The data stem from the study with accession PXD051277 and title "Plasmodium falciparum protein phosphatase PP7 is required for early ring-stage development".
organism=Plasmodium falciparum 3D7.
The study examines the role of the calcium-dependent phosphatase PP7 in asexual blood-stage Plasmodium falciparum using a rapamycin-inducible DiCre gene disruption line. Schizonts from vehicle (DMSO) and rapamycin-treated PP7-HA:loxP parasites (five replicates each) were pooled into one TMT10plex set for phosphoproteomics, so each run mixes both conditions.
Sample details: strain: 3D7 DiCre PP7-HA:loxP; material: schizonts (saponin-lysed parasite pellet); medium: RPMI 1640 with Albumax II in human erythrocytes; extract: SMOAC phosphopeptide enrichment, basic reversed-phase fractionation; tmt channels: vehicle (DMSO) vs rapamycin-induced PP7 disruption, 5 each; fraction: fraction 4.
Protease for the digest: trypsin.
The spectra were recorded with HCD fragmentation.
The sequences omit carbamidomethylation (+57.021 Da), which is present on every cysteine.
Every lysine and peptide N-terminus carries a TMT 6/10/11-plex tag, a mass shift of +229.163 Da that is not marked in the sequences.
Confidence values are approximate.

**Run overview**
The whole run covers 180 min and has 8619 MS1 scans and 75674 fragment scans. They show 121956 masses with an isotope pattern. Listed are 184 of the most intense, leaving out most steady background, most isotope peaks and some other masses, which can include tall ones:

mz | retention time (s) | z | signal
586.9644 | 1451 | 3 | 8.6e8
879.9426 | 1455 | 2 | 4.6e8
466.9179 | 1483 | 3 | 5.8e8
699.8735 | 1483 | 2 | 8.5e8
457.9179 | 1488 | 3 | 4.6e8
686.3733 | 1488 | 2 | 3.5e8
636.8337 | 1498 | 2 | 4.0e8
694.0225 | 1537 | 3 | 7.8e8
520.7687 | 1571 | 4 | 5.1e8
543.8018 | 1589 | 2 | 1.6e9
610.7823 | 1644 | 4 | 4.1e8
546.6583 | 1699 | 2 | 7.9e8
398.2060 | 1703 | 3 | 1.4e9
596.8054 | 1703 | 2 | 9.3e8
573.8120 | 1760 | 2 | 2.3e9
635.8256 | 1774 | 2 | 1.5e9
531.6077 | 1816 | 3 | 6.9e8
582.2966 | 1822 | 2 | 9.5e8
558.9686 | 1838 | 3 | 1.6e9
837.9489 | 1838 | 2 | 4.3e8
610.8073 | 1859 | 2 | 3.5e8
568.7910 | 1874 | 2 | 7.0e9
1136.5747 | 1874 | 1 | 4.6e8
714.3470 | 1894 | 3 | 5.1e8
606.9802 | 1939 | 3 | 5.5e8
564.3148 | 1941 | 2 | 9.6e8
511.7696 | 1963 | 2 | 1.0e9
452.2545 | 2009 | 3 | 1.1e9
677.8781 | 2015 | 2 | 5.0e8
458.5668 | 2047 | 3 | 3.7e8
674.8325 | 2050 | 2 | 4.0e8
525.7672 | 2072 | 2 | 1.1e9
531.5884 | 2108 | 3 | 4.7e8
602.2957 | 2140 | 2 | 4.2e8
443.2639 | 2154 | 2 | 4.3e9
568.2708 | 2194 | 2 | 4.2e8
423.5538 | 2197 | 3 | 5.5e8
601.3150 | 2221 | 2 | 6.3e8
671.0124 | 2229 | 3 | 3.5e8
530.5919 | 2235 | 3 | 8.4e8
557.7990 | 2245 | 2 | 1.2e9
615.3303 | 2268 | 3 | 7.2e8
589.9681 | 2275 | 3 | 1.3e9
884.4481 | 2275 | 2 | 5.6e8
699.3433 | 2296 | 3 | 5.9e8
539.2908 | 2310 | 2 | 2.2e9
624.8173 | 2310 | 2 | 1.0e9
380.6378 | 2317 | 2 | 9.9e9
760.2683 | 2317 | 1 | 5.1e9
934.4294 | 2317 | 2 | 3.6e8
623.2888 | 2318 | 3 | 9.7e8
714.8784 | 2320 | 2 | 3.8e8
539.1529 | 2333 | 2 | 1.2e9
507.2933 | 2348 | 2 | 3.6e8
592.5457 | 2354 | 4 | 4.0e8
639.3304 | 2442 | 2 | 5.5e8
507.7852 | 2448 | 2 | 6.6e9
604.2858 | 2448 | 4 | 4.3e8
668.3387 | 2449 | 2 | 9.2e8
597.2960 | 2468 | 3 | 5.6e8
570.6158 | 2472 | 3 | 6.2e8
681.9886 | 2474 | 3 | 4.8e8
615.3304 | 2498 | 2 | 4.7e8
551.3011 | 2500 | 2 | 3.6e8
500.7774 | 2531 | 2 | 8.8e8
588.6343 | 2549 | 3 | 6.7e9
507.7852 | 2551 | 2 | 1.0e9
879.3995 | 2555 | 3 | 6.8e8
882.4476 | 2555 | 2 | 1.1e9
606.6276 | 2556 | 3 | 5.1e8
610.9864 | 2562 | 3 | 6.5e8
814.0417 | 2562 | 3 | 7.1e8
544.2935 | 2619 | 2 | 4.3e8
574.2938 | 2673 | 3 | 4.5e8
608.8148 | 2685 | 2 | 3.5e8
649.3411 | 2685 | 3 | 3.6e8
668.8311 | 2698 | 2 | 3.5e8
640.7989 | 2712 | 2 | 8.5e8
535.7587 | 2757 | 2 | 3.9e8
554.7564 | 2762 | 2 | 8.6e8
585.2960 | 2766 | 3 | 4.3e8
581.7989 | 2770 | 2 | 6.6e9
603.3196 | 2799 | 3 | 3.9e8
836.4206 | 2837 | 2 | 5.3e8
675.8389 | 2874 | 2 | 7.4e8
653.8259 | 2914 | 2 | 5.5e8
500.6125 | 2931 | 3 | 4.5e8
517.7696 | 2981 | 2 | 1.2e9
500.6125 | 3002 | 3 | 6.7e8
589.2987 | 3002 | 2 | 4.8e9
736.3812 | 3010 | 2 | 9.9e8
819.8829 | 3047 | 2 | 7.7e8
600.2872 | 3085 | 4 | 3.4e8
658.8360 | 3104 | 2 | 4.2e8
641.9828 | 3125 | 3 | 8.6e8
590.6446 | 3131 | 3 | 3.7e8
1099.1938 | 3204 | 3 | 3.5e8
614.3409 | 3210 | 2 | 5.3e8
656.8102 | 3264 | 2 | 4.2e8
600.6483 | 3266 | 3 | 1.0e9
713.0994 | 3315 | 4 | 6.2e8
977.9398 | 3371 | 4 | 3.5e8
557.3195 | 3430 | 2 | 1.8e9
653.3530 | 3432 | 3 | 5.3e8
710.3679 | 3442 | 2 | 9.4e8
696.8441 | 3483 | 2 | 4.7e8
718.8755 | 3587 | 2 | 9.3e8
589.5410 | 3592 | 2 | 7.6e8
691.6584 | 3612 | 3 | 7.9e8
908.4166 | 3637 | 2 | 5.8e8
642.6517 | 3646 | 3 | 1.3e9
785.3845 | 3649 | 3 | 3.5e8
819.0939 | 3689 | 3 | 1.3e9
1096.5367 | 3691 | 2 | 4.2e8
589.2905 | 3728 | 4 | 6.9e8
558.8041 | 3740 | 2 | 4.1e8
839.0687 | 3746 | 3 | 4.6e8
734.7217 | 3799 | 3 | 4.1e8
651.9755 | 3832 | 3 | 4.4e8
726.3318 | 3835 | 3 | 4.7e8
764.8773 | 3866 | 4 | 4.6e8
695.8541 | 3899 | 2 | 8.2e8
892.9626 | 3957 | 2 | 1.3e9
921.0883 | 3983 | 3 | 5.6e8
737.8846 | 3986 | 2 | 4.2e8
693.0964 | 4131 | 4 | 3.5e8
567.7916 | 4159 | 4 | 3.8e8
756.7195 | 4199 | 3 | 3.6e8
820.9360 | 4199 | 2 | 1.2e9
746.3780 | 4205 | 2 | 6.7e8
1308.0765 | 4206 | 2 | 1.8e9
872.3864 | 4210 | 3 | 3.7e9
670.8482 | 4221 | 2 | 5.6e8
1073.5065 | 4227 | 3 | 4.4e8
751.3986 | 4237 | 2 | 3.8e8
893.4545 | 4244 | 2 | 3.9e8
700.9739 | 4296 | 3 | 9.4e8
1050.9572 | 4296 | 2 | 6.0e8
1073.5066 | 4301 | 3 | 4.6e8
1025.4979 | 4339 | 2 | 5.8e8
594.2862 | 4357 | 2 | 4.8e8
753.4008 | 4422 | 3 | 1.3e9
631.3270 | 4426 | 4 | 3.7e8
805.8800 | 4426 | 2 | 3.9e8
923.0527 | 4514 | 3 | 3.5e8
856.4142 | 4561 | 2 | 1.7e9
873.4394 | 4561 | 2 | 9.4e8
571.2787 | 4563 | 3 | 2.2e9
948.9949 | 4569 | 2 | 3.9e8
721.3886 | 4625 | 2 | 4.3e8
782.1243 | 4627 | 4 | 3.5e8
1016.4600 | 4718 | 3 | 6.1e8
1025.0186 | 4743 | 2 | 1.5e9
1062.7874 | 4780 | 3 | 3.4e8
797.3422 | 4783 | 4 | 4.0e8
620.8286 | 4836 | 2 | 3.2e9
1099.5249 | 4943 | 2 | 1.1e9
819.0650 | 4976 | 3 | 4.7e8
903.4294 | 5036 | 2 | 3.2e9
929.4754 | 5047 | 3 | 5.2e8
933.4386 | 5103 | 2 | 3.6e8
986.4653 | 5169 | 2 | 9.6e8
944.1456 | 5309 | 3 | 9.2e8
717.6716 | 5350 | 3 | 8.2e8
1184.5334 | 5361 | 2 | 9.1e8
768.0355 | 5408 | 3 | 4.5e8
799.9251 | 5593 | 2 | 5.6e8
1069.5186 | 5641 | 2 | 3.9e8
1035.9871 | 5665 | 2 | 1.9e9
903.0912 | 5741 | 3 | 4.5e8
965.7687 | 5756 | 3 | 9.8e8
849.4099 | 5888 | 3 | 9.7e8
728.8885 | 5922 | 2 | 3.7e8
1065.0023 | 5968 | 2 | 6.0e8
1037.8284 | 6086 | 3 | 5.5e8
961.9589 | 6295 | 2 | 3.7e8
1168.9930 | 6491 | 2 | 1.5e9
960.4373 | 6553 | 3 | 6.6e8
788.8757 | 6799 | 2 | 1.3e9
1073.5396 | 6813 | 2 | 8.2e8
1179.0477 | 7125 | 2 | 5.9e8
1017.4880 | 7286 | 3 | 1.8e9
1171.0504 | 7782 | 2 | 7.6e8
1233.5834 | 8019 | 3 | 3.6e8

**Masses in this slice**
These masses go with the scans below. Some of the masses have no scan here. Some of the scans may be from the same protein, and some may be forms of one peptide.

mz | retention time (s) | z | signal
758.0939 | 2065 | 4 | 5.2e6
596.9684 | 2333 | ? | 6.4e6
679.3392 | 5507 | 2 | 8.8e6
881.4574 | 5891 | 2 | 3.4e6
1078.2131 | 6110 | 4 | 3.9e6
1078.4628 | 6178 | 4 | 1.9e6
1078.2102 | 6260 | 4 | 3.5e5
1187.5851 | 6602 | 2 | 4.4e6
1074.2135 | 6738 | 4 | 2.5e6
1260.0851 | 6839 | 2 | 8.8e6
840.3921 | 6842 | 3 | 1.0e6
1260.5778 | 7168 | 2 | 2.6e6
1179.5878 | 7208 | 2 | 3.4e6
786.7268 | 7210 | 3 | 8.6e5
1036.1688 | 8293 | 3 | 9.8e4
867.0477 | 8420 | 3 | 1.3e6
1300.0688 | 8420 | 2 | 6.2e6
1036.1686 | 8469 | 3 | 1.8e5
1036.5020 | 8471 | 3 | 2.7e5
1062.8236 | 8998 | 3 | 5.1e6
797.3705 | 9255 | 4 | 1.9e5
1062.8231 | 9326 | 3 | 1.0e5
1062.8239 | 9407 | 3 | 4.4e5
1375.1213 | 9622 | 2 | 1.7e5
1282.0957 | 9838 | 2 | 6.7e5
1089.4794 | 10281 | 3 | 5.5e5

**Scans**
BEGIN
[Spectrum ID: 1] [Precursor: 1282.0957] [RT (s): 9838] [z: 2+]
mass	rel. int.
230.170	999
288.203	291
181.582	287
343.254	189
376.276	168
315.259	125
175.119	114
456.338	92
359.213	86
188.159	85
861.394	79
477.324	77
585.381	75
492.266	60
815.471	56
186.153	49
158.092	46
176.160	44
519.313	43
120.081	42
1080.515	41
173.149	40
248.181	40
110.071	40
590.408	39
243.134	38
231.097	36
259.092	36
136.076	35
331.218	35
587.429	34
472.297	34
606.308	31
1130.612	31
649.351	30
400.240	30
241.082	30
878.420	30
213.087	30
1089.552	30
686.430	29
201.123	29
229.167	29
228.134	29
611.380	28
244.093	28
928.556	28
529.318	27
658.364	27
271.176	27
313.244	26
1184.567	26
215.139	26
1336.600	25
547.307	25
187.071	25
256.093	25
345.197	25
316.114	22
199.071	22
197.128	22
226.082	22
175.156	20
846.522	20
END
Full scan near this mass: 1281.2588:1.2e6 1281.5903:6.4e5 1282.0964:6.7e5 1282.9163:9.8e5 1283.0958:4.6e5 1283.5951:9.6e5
Peak labels: 175.12: y1+, 288.20: y2+, 1080.52: y9+, 343.25: b1+, 456.34: b2+, 585.38: b3+, 686.43: b4+, 815.47: b5+, 928.56: b6+, 1130.61: b8+, 158.09: y1-NH3+, 271.18: y2-NH3+, 315.26: a1+, 120.08: immonium F, 230.17: cleaved tag
Leading candidate: IIETELSDAS[+79.9663]DFENMVGDLR, probability 0.85; IIETELS[+79.9663]DASDFENMVGDLR, probability 0.10

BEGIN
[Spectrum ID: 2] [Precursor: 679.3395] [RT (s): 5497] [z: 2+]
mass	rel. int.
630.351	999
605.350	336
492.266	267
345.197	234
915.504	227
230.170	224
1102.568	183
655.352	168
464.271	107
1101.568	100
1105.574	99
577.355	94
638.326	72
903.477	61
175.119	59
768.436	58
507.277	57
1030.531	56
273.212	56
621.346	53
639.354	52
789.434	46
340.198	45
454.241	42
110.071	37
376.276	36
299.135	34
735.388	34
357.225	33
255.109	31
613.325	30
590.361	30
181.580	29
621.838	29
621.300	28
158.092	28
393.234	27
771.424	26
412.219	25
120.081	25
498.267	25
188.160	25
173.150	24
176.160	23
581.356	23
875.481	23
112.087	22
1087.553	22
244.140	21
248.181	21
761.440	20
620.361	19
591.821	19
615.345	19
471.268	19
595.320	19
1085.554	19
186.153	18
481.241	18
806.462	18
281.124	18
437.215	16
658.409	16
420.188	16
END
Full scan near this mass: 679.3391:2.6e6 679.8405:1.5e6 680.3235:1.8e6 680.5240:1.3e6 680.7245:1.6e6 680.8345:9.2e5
Peak labels: 175.12: y1+, 345.20: b1+, 492.27: b2+, 605.35: b3+, 789.43: b5+, 903.48: b6+, 158.09: y1-NH3+, 244.14: y2-H3PO4+, 357.23: y3-H3PO4+, 471.27: y4-H3PO4+, 655.35: y6-H3PO4+, 768.44: y7-H3PO4+, 915.50: y8-H3PO4+, 771.42: b5-H2O+, 464.27: a2+, 577.36: a3+, 761.44: a5+, 875.48: a6+, 630.35: p-H3PO4++, 281.12: int(PSN-H2O), 299.14: int(PSN), 412.22: int(LPSN), 112.09: immonium R-NH3, 120.08: immonium F, 230.17: cleaved tag
Leading candidate: DFLPSNLS[+79.9663]R, probability 0.99

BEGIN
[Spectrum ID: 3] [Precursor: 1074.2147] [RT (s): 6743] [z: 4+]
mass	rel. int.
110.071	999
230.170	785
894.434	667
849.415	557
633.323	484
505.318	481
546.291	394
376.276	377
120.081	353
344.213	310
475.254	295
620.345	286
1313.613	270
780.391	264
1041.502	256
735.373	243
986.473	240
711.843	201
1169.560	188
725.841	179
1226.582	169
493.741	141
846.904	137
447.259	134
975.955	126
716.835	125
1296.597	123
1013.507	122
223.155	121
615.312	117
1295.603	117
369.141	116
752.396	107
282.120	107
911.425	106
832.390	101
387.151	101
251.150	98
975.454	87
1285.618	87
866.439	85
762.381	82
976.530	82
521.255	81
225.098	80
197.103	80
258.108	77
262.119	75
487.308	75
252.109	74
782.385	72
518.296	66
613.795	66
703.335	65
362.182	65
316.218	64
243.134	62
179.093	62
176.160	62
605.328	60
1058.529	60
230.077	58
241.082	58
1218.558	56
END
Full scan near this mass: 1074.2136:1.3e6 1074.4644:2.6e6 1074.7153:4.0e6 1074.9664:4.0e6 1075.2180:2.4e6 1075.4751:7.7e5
Peak labels: 376.28: y1+, 505.32: y2+, 620.35: y3+, 735.37: y4+, 849.42: y5+, 986.47: y6+, 493.74: y6++, 344.21: b1+, 475.25: b2+, 546.29: b3+, 633.32: b4+, 780.39: b5+, 894.43: b6+, 1041.50: b7+, 1169.56: b8+, 1226.58: b9+, 1313.61: b10+, 725.84: b11++, 782.39: b12++, 846.90: b13++, 911.43: b14++, 975.45: b15++, 487.31: y2-H2O+, 832.39: y5-NH3+, 1218.56: y8-H3PO4+, 615.31: b4-H2O+, 762.38: b5-H2O+, 1295.60: b10-H2O+, 1296.60: b10-NH3+, 716.84: b11-H2O++, 316.22: a1+, 447.26: a2+, 518.30: a3+, 605.33: a4+, 752.40: a5+, 866.44: a6+, 1013.51: a7+, 1285.62: a10+, 197.10: int(SH-CO), 223.16: int(HI-CO), 225.10: int(SH), 230.08: int(DN), 243.13: int(IE), 251.15: int(HI), 252.11: int(HN), 258.11: int(EQ), 262.12: int(FN), 282.12: int(GSH), 369.14: int(EEQ-H2O), 387.15: int(EEQ), 110.07: immonium H, 120.08: immonium F, 230.17: cleaved tag, 975.96: b15++ isotope
Leading candidate: NMASFNFQGSHIEEQILDDNNDNDS[+79.9663]YHNDDEK, probability 0.98

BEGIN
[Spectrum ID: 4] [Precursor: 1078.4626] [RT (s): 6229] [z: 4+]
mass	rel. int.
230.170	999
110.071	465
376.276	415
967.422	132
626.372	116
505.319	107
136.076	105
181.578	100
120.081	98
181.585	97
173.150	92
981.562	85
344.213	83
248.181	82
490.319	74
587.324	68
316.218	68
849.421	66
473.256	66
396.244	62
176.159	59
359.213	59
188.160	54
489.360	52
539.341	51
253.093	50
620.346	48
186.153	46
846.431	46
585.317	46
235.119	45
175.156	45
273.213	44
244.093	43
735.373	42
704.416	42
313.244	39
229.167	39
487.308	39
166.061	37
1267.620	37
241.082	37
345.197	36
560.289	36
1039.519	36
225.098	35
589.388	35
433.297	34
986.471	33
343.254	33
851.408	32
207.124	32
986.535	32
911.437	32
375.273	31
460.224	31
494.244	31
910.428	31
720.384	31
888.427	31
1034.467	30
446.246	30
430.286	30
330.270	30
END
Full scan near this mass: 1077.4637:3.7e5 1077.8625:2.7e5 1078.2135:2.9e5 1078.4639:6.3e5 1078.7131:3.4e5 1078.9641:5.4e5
Peak labels: 376.28: y1+, 505.32: y2+, 620.35: y3+, 735.37: y4+, 849.42: y5+, 986.47: y6+, 344.21: b1+, 910.43: b6+, 487.31: y2-H2O+, 585.32: b4-CH4SO+, 846.43: b6-CH4SO+, 316.22: a1+, 110.07: immonium H, 120.08: immonium F, 136.08: immonium Y, 230.17: cleaved tag, 911.44: b6+ isotope
Leading candidate: NM[+15.9949]ASFNFQGS[+79.9663]HIEEQILDDNNDNDSYHNDDEK isolated at M+1, probability 0.45; NM[+15.9949]ASFNFQGSHIEEQILDDNNDNDS[+79.9663]YHNDDEK isolated at M+1, probability 0.30

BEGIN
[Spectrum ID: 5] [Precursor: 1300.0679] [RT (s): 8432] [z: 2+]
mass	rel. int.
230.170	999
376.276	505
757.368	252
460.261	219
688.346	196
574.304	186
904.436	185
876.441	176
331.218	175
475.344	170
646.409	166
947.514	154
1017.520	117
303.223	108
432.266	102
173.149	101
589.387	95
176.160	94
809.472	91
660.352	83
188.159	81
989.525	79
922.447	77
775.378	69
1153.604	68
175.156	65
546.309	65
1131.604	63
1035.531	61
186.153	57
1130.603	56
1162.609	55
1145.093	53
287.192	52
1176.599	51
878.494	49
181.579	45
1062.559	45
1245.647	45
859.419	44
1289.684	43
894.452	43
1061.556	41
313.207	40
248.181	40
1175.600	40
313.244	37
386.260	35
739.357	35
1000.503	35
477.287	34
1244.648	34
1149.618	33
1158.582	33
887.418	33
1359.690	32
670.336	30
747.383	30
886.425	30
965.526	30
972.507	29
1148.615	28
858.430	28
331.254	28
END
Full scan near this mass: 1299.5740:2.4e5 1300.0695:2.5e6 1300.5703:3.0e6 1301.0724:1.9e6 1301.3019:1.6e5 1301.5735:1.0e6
Peak labels: 376.28: y1+, 475.34: y2+, 589.39: y3+, 646.41: y4+, 809.47: y5+, 331.22: b1+, 460.26: b2+, 574.30: b3+, 688.35: b4+, 878.49: y6-H3PO4+, 670.34: b4-H2O+, 757.37: b5-H3PO4+, 904.44: b6-H3PO4+, 1017.52: b7-H3PO4+, 1130.60: b8-H3PO4+, 1244.65: b9-H3PO4+, 303.22: a1+, 432.27: a2+, 546.31: a3+, 660.35: a4+, 230.17: cleaved tag, 1131.60: b8-H3PO4+ isotope, 1245.65: b9-H3PO4+ isotope
Leading candidate: TENNS[+79.9663]FLLNNS[+79.9663]S[+79.9663]YGNVK, probability 0.60; TENNSFLLNNS[+79.9663]S[+79.9663]Y[+79.9663]GNVK, probability 0.35

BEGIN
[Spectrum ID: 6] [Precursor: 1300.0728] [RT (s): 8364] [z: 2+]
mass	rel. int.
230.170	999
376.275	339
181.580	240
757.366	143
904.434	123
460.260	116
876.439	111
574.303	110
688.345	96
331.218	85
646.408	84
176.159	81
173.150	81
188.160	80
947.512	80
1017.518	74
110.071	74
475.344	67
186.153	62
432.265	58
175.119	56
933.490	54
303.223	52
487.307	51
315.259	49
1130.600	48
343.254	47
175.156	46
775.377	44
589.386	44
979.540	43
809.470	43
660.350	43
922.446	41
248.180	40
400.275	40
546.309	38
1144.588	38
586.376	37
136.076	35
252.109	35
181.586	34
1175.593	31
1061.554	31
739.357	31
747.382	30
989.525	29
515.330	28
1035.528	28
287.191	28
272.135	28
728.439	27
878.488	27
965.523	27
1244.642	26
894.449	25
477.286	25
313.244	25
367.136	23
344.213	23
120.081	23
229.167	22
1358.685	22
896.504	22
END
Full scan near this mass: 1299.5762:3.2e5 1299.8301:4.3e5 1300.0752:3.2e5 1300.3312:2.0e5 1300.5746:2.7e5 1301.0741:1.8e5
Peak labels: 376.28: y1+, 475.34: y2+, 589.39: y3+, 646.41: y4+, 809.47: y5+, 331.22: b1+, 460.26: b2+, 574.30: b3+, 688.35: b4+, 878.49: y6-H3PO4+, 757.37: b5-H3PO4+, 904.43: b6-H3PO4+, 1017.52: b7-H3PO4+, 1130.60: b8-H3PO4+, 1244.64: b9-H3PO4+, 1358.69: b10-H3PO4+, 303.22: a1+, 432.27: a2+, 546.31: a3+, 660.35: a4+, 120.08: immonium F, 136.08: immonium Y, 230.17: cleaved tag
Leading candidate: TENNS[+79.9663]FLLNNS[+79.9663]S[+79.9663]YGNVK, probability 0.90

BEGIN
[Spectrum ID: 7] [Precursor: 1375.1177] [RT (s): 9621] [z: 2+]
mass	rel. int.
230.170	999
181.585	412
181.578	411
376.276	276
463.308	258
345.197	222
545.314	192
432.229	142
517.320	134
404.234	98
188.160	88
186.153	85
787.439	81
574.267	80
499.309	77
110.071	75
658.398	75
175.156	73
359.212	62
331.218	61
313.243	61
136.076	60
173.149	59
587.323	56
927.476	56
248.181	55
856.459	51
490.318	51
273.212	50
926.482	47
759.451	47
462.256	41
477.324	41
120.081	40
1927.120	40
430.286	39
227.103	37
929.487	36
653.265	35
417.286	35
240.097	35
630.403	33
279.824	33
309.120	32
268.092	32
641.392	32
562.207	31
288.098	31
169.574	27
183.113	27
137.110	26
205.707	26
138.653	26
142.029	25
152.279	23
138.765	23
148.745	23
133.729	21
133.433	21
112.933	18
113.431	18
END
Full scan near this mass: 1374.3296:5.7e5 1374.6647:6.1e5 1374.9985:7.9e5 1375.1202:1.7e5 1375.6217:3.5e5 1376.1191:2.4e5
Peak labels: 376.28: y1+, 463.31: y2+, 926.48: y6+, 345.20: b1+, 432.23: b2+, 545.31: b3+, 658.40: b4+, 787.44: b5+, 856.46: b6-H3PO4+, 404.23: a2+, 517.32: a3+, 630.40: a4+, 120.08: immonium F, 230.17: cleaved tag
Leading candidate: DSLLES[+79.9663]IDM[+15.9949]S[+79.9663]VLDSNFDSK, probability 0.45; DSILES[+79.9663]IDM[+15.9949]S[+79.9663]VLDSNFDSK, probability 0.45

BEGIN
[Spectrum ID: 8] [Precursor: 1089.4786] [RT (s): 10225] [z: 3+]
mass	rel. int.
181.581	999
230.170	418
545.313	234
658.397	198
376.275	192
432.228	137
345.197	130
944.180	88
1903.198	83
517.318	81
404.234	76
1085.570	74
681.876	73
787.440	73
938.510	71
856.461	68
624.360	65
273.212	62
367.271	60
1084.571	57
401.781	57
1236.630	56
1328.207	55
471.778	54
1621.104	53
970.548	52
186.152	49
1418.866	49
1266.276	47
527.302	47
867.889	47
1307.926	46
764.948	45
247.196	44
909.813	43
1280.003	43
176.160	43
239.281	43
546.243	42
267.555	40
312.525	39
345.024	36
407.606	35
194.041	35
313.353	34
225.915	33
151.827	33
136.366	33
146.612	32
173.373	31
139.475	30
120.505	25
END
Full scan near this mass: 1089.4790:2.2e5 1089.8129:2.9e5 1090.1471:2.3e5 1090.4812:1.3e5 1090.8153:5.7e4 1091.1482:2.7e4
Peak labels: 376.28: y1+, 367.27: y2++, 345.20: b1+, 432.23: b2+, 545.31: b3+, 658.40: b4+, 787.44: b5+, 401.78: y3-H3PO4++, 527.30: b3-H2O+, 856.46: b6-H3PO4+, 1084.57: b8-H3PO4+, 404.23: a2+, 517.32: a3+, 230.17: cleaved tag, 1085.57: b8-H3PO4+ isotope
Leading candidate: DSLLES[+79.9663]IDM[+15.9949]S[+79.9663]VLDS[+79.9663]NFDS[+79.9663]KK, probability 0.50; DSILES[+79.9663]IDM[+15.9949]S[+79.9663]VLDS[+79.9663]NFDS[+79.9663]KK, probability 0.50

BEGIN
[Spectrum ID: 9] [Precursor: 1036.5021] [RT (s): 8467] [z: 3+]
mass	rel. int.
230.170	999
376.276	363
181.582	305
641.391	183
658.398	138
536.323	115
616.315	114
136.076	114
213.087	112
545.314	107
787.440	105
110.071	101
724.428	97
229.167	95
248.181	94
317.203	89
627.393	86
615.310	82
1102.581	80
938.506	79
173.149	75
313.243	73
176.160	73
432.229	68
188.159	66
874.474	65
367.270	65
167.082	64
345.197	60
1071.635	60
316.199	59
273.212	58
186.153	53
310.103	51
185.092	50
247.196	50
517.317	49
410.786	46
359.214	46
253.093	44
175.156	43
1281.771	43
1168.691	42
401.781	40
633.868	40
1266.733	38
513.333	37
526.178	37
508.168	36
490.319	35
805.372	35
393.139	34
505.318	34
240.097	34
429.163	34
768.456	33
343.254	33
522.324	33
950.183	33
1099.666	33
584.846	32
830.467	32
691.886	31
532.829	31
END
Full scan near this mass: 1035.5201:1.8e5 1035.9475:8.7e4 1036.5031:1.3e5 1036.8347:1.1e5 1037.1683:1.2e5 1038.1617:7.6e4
Peak labels: 376.28: y1+, 367.27: y2++, 345.20: b1+, 432.23: b2+, 545.31: b3+, 658.40: b4+, 787.44: b5+, 874.47: b6+, 1102.58: b8+, 401.78: y3-H3PO4++, 532.83: y5-H3PO4++, 317.20: a1+, 517.32: a3+, 230.17: cleaved tag
Leading candidate: DSLLESIDM[+15.9949]SVLDS[+79.9663]NFDS[+79.9663]KK isolated at M+1, probability 0.45; DSLLESIDM[+15.9949]S[+79.9663]VLDSNFDS[+79.9663]KK isolated at M+1, probability 0.30; DSLLESIDM[+15.9949]S[+79.9663]VLDS[+79.9663]NFDSKK isolated at M+1, probability 0.10; DSILESIDM[+15.9949]S[+79.9663]VLDS[+79.9663]NFDSKK isolated at M+1, probability 0.10

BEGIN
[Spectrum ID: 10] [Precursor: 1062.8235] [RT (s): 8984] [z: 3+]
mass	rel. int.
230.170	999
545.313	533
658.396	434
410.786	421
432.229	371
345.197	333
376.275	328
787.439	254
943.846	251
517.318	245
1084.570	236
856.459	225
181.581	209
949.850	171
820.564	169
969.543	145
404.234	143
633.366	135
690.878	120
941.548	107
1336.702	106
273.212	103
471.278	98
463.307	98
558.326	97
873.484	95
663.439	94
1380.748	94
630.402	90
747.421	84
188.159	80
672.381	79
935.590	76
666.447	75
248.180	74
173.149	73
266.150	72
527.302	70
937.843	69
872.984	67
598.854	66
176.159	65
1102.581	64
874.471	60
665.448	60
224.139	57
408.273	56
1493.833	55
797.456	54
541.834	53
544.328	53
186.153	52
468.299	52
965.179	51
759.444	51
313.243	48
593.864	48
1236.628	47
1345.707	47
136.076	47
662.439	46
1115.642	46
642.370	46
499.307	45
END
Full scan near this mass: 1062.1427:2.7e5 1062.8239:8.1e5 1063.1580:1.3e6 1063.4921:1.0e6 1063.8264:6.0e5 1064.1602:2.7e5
Peak labels: 376.28: y1+, 820.56: y3+, 410.79: y3++, 935.59: y4+, 468.30: y4++, 541.83: y5++, 598.85: y6++, 345.20: b1+, 432.23: b2+, 545.31: b3+, 658.40: b4+, 787.44: b5+, 633.37: y7-H3PO4++, 1380.75: y8-H3PO4+, 690.88: y8-H3PO4++, 1493.83: y9-H3PO4+, 747.42: y9-H3PO4++, 527.30: b3-H2O+, 856.46: b6-H3PO4+, 969.54: b7-H3PO4+, 1084.57: b8-H3PO4+, 404.23: a2+, 517.32: a3+, 630.40: a4+, 759.44: a5+, 230.17: cleaved tag
Leading candidate: DSLLES[+79.9663]IDM[+15.9949]S[+79.9663]VLDS[+79.9663]NFDSKK, probability 0.35; DSILES[+79.9663]IDM[+15.9949]S[+79.9663]VLDS[+79.9663]NFDSKK, probability 0.35

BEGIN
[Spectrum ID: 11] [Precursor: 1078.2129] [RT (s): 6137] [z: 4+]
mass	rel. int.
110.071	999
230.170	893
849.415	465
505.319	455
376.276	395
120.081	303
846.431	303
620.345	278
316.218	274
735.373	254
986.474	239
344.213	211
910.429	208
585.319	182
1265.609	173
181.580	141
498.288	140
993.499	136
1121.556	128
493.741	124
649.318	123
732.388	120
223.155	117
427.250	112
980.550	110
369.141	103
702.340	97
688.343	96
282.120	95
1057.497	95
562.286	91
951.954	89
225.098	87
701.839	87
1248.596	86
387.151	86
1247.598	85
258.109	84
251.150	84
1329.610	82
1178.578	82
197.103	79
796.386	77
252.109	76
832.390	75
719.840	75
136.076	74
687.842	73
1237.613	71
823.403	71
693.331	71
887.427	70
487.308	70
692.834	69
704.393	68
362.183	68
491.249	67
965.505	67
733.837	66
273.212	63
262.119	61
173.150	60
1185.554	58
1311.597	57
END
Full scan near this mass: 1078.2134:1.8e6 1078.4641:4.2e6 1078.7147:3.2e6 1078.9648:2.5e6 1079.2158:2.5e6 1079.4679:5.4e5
Against scan 3, this peptide measures about 15.99 Da heavier. Shared peaks include that scan's b1+, y1+, y2+, y3+, y4+, y5+, y6+ and y6++. Moved by the same mass: scan 3's b2+ to 491.25, b3+ to 562.29, b4+ to 649.32, b5+ to 796.39, b6+ to 910.43.
Peak labels: 376.28: y1+, 505.32: y2+, 620.35: y3+, 735.37: y4+, 849.42: y5+, 986.47: y6+, 493.74: y6++, 344.21: b1+, 491.25: b2+, 562.29: b3+, 649.32: b4+, 796.39: b5+, 910.43: b6+, 1057.50: b7+, 1185.55: b8+, 1329.61: b10+, 733.84: b11++, 487.31: y2-H2O+, 832.39: y5-NH3+, 427.25: b2-CH4SO+, 498.29: b3-CH4SO+, 585.32: b4-CH4SO+, 732.39: b5-CH4SO+, 846.43: b6-CH4SO+, 993.50: b7-CH4SO+, 1121.56: b8-CH4SO+, 1178.58: b9-CH4SO+, 1265.61: b10-CH4SO+, 1311.60: b10-H2O+, 316.22: a1+, 197.10: int(SH-CO), 223.16: int(HI-CO), 225.10: int(SH), 251.15: int(HI), 252.11: int(HN), 258.11: int(EQ), 262.12: int(FN), 282.12: int(GSH), 369.14: int(EEQ-H2O), 387.15: int(EEQ), 110.07: immonium H, 120.08: immonium F, 136.08: immonium Y, 230.17: cleaved tag
Leading candidate: NM[+15.9949]ASFNFQGSHIEEQILDDNNDNDS[+79.9663]YHNDDEK, probability 0.90

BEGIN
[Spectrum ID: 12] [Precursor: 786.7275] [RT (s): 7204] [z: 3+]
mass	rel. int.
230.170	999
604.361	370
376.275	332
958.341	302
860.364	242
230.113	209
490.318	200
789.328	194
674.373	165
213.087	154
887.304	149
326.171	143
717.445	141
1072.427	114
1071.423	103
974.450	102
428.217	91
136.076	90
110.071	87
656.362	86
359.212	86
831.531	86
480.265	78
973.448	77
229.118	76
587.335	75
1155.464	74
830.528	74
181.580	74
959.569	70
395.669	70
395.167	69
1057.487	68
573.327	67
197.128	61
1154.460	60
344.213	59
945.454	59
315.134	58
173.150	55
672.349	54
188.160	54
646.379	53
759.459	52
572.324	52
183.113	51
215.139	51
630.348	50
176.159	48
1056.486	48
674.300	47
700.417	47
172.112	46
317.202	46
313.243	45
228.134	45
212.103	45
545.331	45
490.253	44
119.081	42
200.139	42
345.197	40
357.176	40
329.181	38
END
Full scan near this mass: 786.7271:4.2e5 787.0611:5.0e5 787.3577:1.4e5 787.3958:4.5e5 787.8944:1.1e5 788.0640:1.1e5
Peak labels: 376.28: y1+, 490.32: y2+, 604.36: y3+, 717.45: y4+, 830.53: y5+, 959.57: y6+, 359.21: b1+, 490.25: b2+, 887.30: b5+, 958.34: b6+, 1071.42: b7+, 587.34: y3-NH3+, 700.42: y4-NH3+, 674.30: b4-H3PO4+, 789.33: b5-H3PO4+, 860.36: b6-H3PO4+, 973.45: b7-H3PO4+, 1154.46: b8-H2O+, 329.18: int(TQV), 357.18: int(QVE), 230.17: cleaved tag, 1072.43: b7+ isotope, 1155.46: b8-H2O+ isotope
Leading candidate: EMS[+79.9663]DDAITQVELLNNK, probability 0.99

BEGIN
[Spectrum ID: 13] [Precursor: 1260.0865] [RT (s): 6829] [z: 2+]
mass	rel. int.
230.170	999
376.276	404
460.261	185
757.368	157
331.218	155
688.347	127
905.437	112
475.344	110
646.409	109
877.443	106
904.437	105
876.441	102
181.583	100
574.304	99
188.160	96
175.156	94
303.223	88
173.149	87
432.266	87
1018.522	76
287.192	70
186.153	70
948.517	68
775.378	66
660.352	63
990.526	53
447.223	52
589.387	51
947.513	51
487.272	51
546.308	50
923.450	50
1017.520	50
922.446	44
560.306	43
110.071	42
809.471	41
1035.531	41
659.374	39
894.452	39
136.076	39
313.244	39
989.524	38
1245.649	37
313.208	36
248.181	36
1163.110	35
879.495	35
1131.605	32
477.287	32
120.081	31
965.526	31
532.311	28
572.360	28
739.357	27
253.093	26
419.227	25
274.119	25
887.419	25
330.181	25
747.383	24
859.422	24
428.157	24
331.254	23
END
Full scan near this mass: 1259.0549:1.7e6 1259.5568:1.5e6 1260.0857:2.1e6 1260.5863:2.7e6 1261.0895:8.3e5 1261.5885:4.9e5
Relative to scan 6, this peptide measures about 79.97 Da lighter. Recurring here: scan 6's b2+, b3+, b4+, y1+, y2+, y3+, y4+ and y5+.
Peak labels: 376.28: y1+, 475.34: y2+, 589.39: y3+, 646.41: y4+, 809.47: y5+, 331.22: b1+, 460.26: b2+, 574.30: b3+, 688.35: b4+, 775.38: b5+, 922.45: b6+, 1035.53: b7+, 572.36: y3-NH3+, 757.37: b5-H2O+, 904.44: b6-H2O+, 1017.52: b7-H2O+, 303.22: a1+, 432.27: a2+, 546.31: a3+, 660.35: a4+, 747.38: a5+, 894.45: a6+, 120.08: immonium F, 136.08: immonium Y, 230.17: cleaved tag, 905.44: b6-H2O+ isotope, 923.45: b6+ isotope
Leading candidate: TENNSFLLNNS[+79.9663]S[+79.9663]YGNVK, probability 0.90

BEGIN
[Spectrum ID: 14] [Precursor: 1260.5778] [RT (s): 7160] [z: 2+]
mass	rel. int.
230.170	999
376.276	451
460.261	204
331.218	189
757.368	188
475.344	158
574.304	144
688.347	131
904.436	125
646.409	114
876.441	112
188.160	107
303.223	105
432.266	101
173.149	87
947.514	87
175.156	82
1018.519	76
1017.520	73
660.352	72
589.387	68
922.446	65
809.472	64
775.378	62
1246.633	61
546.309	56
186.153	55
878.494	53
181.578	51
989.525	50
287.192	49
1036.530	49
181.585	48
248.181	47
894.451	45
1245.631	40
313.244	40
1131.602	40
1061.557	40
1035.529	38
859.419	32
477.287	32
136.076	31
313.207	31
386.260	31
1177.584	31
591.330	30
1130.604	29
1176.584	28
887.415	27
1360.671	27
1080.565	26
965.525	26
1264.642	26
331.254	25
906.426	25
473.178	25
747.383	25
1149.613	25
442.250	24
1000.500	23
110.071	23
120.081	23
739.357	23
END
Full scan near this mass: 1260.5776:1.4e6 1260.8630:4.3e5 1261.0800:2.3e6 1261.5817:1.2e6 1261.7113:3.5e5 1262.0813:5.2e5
Against scan 13, the neutral mass is about 0.98 Da heavier. Recurring here: that scan's b5+, b6+, b7+, y1+, y2+, y3+, y4+ and y5+.
Peak labels: 376.28: y1+, 475.34: y2+, 589.39: y3+, 646.41: y4+, 809.47: y5+, 331.22: b1+, 460.26: b2+, 574.30: b3+, 688.35: b4+, 775.38: b5+, 922.45: b6+, 1035.53: b7+, 878.49: y6-H3PO4+, 442.25: b2-H2O+, 757.37: b5-H2O+, 904.44: b6-H2O+, 1017.52: b7-H2O+, 1130.60: b8-H2O+, 1245.63: b9-H2O+, 303.22: a1+, 432.27: a2+, 546.31: a3+, 660.35: a4+, 747.38: a5+, 894.45: a6+, 120.08: immonium F, 136.08: immonium Y, 230.17: cleaved tag, 1018.52: b7-H2O+ isotope, 1036.53: b7+ isotope, 1131.60: b8-H2O+ isotope, 1246.63: b9-H2O+ isotope
Leading candidate: TENNSFLLN[+0.9840]NS[+79.9663]S[+79.9663]YGNVK, probability 0.55; TENNSFLLNN[+0.9840]S[+79.9663]S[+79.9663]YGNVK, probability 0.30

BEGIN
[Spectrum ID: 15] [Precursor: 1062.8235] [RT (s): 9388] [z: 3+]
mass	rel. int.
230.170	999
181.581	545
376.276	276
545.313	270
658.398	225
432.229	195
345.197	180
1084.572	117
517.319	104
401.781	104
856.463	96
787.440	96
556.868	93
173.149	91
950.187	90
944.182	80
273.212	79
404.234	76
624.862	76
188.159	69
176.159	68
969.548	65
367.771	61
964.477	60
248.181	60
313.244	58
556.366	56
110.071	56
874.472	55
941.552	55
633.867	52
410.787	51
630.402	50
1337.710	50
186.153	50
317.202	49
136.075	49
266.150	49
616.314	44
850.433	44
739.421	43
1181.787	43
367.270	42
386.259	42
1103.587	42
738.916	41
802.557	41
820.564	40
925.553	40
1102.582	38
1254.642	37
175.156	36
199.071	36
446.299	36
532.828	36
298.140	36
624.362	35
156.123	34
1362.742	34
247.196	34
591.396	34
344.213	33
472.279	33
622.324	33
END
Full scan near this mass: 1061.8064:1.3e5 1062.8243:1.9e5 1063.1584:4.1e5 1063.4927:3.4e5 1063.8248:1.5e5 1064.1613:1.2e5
Peak labels: none made
Leading candidate: unidentified

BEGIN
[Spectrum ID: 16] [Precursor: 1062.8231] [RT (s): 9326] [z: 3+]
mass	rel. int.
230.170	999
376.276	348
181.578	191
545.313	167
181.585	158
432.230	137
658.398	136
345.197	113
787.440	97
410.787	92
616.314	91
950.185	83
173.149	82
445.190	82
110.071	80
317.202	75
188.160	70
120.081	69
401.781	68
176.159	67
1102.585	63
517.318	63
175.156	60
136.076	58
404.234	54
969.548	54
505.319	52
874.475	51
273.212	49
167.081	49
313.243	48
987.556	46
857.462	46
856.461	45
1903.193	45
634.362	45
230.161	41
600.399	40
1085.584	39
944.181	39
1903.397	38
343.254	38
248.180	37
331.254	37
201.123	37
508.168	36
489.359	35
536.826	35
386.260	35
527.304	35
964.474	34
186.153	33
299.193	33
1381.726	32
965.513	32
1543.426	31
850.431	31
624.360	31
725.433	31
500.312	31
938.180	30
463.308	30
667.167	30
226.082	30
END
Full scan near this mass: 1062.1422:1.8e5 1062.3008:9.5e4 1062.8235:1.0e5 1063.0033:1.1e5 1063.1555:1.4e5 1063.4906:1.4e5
Peak labels: 376.28: y1+, 345.20: b1+, 432.23: b2+, 545.31: b3+, 658.40: b4+, 787.44: b5+, 874.48: b6+, 987.56: b7+, 1102.59: b8+, 401.78: y3-H3PO4++, 527.30: b3-H2O+, 856.46: b6-H2O+, 969.55: b7-H2O+, 317.20: a1+, 404.23: a2+, 517.32: a3+, 445.19: int(ESID), 120.08: immonium F, 230.17: cleaved tag, 857.46: b6-H2O+ isotope
Leading candidate: DSLLESIDM[+15.9949]S[+79.9663]VLDS[+79.9663]NFDS[+79.9663]KK, probability 0.45; DSILESIDM[+15.9949]S[+79.9663]VLDS[+79.9663]NFDS[+79.9663]KK, probability 0.45

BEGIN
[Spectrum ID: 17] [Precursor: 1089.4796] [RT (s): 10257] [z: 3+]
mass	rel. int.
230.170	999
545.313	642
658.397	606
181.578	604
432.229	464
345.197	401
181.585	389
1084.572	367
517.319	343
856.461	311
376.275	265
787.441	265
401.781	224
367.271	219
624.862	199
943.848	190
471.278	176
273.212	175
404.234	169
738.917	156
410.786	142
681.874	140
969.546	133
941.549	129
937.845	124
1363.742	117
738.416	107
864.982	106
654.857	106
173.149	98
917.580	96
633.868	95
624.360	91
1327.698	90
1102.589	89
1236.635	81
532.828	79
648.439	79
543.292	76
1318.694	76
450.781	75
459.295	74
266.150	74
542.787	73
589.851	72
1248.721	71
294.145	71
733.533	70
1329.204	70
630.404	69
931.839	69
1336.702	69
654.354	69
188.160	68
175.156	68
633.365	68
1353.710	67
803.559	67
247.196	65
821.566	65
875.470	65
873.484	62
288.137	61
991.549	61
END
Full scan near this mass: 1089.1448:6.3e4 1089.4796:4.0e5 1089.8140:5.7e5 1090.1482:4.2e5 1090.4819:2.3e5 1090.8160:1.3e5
Peak labels: 376.28: y1+, 733.53: y2+, 367.27: y2++, 345.20: b1+, 432.23: b2+, 545.31: b3+, 658.40: b4+, 787.44: b5+, 401.78: y3-H3PO4++, 917.58: y4-H3PO4+, 459.30: y4-H3PO4++, 532.83: y5-H3PO4++, 589.85: y6-H3PO4++, 856.46: b6-H3PO4+, 969.55: b7-H3PO4+, 1084.57: b8-H3PO4+, 404.23: a2+, 517.32: a3+, 630.40: a4+, 230.17: cleaved tag
Leading candidate: DSLLES[+79.9663]IDM[+15.9949]S[+79.9663]VLDS[+79.9663]NFDS[+79.9663]KK, probability 0.50; DSILES[+79.9663]IDM[+15.9949]S[+79.9663]VLDS[+79.9663]NFDS[+79.9663]KK, probability 0.50

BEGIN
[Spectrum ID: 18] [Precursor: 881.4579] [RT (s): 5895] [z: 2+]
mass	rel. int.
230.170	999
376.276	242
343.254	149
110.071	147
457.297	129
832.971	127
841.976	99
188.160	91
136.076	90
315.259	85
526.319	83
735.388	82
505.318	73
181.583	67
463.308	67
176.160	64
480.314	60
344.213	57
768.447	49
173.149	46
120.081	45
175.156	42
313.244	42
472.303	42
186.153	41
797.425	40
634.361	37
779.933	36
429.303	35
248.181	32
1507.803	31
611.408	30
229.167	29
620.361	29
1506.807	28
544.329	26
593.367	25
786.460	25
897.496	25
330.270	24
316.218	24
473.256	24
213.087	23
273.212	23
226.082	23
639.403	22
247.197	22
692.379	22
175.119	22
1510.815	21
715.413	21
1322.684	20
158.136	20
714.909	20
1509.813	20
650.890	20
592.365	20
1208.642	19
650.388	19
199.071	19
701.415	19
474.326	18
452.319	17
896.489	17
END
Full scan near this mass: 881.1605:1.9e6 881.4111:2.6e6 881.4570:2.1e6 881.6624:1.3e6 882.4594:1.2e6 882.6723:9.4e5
Peak labels: 376.28: y1+, 505.32: y2+, 634.36: y3+, 797.43: y4+, 896.49: y5+, 343.25: b1+, 457.30: b2+, 526.32: b3-H3PO4+, 639.40: b4-H3PO4+, 768.45: b5-H3PO4+, 315.26: a1+, 429.30: a2+, 136.08: immonium Y, 230.17: cleaved tag
Leading candidate: LNS[+79.9663]IEVYEEK, probability 0.99

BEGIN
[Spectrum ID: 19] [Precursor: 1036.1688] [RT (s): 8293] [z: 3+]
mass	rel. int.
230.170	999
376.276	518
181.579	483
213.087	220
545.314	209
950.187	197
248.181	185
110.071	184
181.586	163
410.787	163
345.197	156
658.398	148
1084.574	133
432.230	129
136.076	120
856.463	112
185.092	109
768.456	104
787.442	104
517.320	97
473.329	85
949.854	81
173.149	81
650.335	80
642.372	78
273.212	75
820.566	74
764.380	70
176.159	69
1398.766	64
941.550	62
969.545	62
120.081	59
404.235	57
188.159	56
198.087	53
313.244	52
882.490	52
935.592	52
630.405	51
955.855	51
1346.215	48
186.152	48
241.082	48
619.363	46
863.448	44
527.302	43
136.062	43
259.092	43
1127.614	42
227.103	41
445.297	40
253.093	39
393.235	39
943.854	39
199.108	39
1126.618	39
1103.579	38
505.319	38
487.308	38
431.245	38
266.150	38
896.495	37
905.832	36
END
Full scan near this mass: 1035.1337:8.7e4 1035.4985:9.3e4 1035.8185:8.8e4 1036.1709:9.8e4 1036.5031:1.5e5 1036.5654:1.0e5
Peak labels: 376.28: y1+, 820.57: y3+, 410.79: y3++, 935.59: y4+, 642.37: y7++, 1398.77: y8+, 345.20: b1+, 432.23: b2+, 545.31: b3+, 658.40: b4+, 787.44: b5+, 527.30: b3-H2O+, 856.46: b6-H3PO4+, 969.55: b7-H3PO4+, 1084.57: b8-H3PO4+, 404.24: a2+, 517.32: a3+, 630.41: a4+, 120.08: immonium F, 230.17: cleaved tag
Leading candidate: DSLLES[+79.9663]IDM[+15.9949]S[+79.9663]VLDSNFDSKK, probability 0.50; DSILES[+79.9663]IDM[+15.9949]S[+79.9663]VLDSNFDSKK, probability 0.50

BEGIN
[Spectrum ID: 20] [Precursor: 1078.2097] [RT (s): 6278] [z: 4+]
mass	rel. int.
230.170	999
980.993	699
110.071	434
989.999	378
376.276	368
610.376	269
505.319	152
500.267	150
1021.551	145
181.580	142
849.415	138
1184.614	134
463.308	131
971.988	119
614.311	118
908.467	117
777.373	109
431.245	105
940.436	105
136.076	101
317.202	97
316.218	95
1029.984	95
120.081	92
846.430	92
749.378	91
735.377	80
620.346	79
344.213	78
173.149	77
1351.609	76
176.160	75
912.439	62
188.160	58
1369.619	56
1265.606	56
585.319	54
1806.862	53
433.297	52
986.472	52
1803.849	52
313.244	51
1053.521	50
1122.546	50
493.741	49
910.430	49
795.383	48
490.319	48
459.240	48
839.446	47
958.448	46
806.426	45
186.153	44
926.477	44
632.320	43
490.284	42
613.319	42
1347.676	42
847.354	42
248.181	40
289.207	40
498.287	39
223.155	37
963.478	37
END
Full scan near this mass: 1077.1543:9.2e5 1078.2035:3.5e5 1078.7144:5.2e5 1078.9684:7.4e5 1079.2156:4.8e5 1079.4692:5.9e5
The same precursor as scan 11, but 2 min later. A modification may sit on another residue here, which would move the fragments between the two sites. Recurring here: that scan's b6+, y1+, y2+, y3+, y4+, y5+, y6+ and y6++.
Peak labels: 376.28: y1+, 505.32: y2+, 620.35: y3+, 735.38: y4+, 849.42: y5+, 986.47: y6+, 493.74: y6++, 1351.61: y9+, 344.21: b1+, 910.43: b6+, 498.29: b3-CH4SO+, 585.32: b4-CH4SO+, 846.43: b6-CH4SO+, 316.22: a1+, 110.07: immonium H, 120.08: immonium F, 136.08: immonium Y, 230.17: cleaved tag
Leading candidate: NM[+15.9949]ASFNFQGS[+79.9663]HIEEQILDDNNDNDSYHNDDEK, probability 0.65; NM[+15.9949]AS[+79.9663]FNFQGSHIEEQILDDNNDNDSYHNDDEK, probability 0.15; NM[+15.9949]ASFNFQGSHIEEQILDDNNDNDS[+79.9663]YHNDDEK, probability 0.05

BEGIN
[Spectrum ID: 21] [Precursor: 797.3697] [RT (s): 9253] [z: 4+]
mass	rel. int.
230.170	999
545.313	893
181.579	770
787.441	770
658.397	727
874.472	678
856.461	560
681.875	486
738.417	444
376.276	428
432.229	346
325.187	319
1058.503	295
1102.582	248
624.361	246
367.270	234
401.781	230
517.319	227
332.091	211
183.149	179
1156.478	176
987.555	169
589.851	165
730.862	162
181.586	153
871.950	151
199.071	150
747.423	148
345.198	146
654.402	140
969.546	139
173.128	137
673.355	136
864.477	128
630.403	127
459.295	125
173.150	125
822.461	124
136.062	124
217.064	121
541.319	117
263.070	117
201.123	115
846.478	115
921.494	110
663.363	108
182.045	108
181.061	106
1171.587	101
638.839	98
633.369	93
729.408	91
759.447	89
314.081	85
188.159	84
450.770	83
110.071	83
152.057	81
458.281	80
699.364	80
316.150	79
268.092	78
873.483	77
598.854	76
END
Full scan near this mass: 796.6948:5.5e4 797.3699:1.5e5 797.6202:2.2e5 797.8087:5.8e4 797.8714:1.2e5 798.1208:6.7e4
Peak labels: 376.28: y1+, 367.27: y2++, 450.77: y3++, 638.84: y6++, 345.20: b1+, 432.23: b2+, 545.31: b3+, 658.40: b4+, 787.44: b5+, 874.47: b6+, 987.56: b7+, 1102.58: b8+, 401.78: y3-H3PO4++, 459.30: y4-H3PO4++, 589.85: y6-H3PO4++, 673.36: y7-H3PO4++, 730.86: y8-H3PO4++, 856.46: b6-H2O+, 969.55: b7-H2O+, 517.32: a3+, 630.40: a4+, 759.45: a5+, 846.48: a6+, 173.13: int(SL-CO), 201.12: int(SL), 263.07: int(DM[+15.9949]), 316.15: int(SID), 230.17: cleaved tag
Leading candidate: DSLLESIDM[+15.9949]S[+79.9663]VLDS[+79.9663]NFDS[+79.9663]KK, probability 0.50; DSILESIDM[+15.9949]S[+79.9663]VLDS[+79.9663]NFDS[+79.9663]KK, probability 0.50

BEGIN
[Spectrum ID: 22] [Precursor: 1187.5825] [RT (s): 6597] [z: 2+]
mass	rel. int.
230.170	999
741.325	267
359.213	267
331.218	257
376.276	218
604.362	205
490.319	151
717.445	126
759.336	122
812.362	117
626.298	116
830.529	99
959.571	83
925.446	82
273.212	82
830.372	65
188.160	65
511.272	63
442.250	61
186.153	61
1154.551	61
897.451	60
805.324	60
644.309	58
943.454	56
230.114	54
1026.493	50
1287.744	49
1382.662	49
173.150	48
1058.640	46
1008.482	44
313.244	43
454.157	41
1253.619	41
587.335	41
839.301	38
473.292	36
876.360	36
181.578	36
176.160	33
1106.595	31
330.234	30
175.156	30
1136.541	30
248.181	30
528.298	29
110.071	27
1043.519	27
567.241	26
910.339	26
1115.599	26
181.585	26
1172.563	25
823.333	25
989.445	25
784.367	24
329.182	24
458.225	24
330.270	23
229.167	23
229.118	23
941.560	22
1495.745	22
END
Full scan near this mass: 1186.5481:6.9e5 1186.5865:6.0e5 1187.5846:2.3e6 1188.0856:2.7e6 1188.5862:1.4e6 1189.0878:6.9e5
Against scan 12, this peptide measures about 15.99 Da heavier. Shared peaks include that scan's b1+, y1+, y2+, y3+, y4+, y5+ and y6+.
Peak labels: 376.28: y1+, 490.32: y2+, 604.36: y3+, 717.45: y4+, 830.53: y5+, 959.57: y6+, 1058.64: y7+, 1287.74: y9+, 1008.48: y15++, 359.21: b1+, 473.29: y2-NH3+, 587.34: y3-NH3+, 941.56: y6-H2O+, 442.25: b2-CH4SO+, 805.32: b5-H3PO4+, 839.30: b5-CH4SO+, 876.36: b6-H3PO4+, 910.34: b6-CH4SO+, 989.45: b7-H3PO4+, 331.22: a1+, 329.18: int(TQV), 458.23: int(TQVE), 230.17: cleaved tag
Leading candidate: EM[+15.9949]S[+79.9663]DDAITQVELLNNK, probability 0.98

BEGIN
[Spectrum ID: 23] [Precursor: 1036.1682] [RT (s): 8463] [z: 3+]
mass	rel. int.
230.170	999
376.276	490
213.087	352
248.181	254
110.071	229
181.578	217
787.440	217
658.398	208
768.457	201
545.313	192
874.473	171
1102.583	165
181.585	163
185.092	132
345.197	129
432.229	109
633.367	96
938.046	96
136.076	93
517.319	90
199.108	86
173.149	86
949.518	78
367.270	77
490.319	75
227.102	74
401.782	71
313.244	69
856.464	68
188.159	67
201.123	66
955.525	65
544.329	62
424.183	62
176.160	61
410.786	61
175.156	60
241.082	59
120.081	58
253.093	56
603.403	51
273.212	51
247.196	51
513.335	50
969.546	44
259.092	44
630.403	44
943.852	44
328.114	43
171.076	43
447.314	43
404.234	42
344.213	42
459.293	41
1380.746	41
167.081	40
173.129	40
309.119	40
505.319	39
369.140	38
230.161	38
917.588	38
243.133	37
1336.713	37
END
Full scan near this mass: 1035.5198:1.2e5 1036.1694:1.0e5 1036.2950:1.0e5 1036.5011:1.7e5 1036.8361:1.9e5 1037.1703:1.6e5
Peak labels: 376.28: y1+, 367.27: y2++, 345.20: b1+, 432.23: b2+, 545.31: b3+, 658.40: b4+, 787.44: b5+, 874.47: b6+, 1102.58: b8+, 401.78: y3-H3PO4++, 917.59: y4-H3PO4+, 459.29: y4-H3PO4++, 633.37: y7-H3PO4++, 1380.75: y8-H3PO4+, 856.46: b6-H2O+, 969.55: b7-H2O+, 404.23: a2+, 517.32: a3+, 630.40: a4+, 120.08: immonium F, 230.17: cleaved tag
Leading candidate: DSLLESIDM[+15.9949]S[+79.9663]VLDSNFDS[+79.9663]KK, probability 0.70; DSLLESIDM[+15.9949]S[+79.9663]VLDS[+79.9663]NFDSKK, probability 0.15; DSILESIDM[+15.9949]S[+79.9663]VLDS[+79.9663]NFDSKK, probability 0.15

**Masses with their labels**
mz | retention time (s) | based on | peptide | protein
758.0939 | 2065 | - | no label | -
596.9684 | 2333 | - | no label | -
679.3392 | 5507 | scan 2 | DFLPSNLS[+79.9663]R | Kelch protein K13 (Q8IDQ2)
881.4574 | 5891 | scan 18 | LNS[+79.9663]IEVYEEK | Kelch protein K13 (Q8IDQ2)
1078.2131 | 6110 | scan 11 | NM[+15.9949]ASFNFQGSHIEEQILDDNNDNDS[+79.9663]YHNDDEK | Zinc finger protein, putative (Q8IKP5)
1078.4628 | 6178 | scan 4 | NM[+15.9949]ASFNFQGS[+79.9663]HIEEQILDDNNDNDSYHNDDEK isolated at M+1 (only a guess) | Zinc finger protein, putative (Q8IKP5), if the peptide is right
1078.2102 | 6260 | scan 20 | NM[+15.9949]ASFNFQGS[+79.9663]HIEEQILDDNNDNDSYHNDDEK (site uncertain) | Zinc finger protein, putative (Q8IKP5)
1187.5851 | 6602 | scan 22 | EM[+15.9949]S[+79.9663]DDAITQVELLNNK | Zinc finger protein, putative (Q8IKP5)
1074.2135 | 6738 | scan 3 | NMASFNFQGSHIEEQILDDNNDNDS[+79.9663]YHNDDEK | Zinc finger protein, putative (Q8IKP5)
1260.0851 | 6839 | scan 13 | TENNSFLLNNS[+79.9663]S[+79.9663]YGNVK | Kelch protein K13 (Q8IDQ2)
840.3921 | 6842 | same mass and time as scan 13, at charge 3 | TENNSFLLNNS[+79.9663]S[+79.9663]YGNVK | Kelch protein K13 (Q8IDQ2)
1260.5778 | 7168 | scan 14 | TENNSFLLN[+0.9840]NS[+79.9663]S[+79.9663]YGNVK (uncertain) | Kelch protein K13 (Q8IDQ2)
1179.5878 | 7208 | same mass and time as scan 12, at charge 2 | EMS[+79.9663]DDAITQVELLNNK | Zinc finger protein, putative (Q8IKP5)
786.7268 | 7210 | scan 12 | EMS[+79.9663]DDAITQVELLNNK | Zinc finger protein, putative (Q8IKP5)
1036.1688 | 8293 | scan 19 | DSLLES[+79.9663]IDM[+15.9949]S[+79.9663]VLDSNFDSKK (I or L uncertain) | Kelch protein K13 (Q8IDQ2)
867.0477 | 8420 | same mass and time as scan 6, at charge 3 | TENNS[+79.9663]FLLNNS[+79.9663]S[+79.9663]YGNVK | Kelch protein K13 (Q8IDQ2)
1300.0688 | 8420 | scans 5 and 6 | TENNS[+79.9663]FLLNNS[+79.9663]S[+79.9663]YGNVK | Kelch protein K13 (Q8IDQ2)
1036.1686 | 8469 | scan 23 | DSLLESIDM[+15.9949]S[+79.9663]VLDSNFDS[+79.9663]KK (site uncertain) | Kelch protein K13 (Q8IDQ2)
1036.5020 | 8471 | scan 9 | DSLLESIDM[+15.9949]SVLDS[+79.9663]NFDS[+79.9663]KK isolated at M+1 (site uncertain) | Kelch protein K13 (Q8IDQ2)
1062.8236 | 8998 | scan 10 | DSLLES[+79.9663]IDM[+15.9949]S[+79.9663]VLDS[+79.9663]NFDSKK (only a guess) | Kelch protein K13 (Q8IDQ2), if the peptide is right
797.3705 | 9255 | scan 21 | DSLLESIDM[+15.9949]S[+79.9663]VLDS[+79.9663]NFDS[+79.9663]KK (I or L uncertain) | Kelch protein K13 (Q8IDQ2)
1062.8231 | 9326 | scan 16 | DSLLESIDM[+15.9949]S[+79.9663]VLDS[+79.9663]NFDS[+79.9663]KK (I or L uncertain) | Kelch protein K13 (Q8IDQ2)
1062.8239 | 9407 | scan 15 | no label | -
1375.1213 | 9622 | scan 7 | DSLLES[+79.9663]IDM[+15.9949]S[+79.9663]VLDSNFDSK (I or L uncertain) | Kelch protein K13 (Q8IDQ2)
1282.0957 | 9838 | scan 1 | IIETELSDAS[+79.9663]DFENMVGDLR (site uncertain) | Kelch protein K13 (Q8IDQ2)
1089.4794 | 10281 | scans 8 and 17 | DSLLES[+79.9663]IDM[+15.9949]S[+79.9663]VLDS[+79.9663]NFDS[+79.9663]KK (I or L uncertain) | Kelch protein K13 (Q8IDQ2)

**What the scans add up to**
- Scans 1, 2, 5, 6, 7, 8, 9, 13, 14, 16, 17, 18, 19, 21 and 23: 6 peptides of Kelch protein K13 (PF3D7_1343700, Q8IDQ2). These scans cover residues 56-101, 204-223 and 598-607 of its 726 residues. Scan 10 may belong here too.
- Scans 3, 11, 12, 20 and 22: 2 peptides of Zinc finger protein, putative (PF3D7_1458600, Q8IKP5). These scans cover residues 343-374 and 878-893 of its 1163 residues. Scan 4 may belong here too.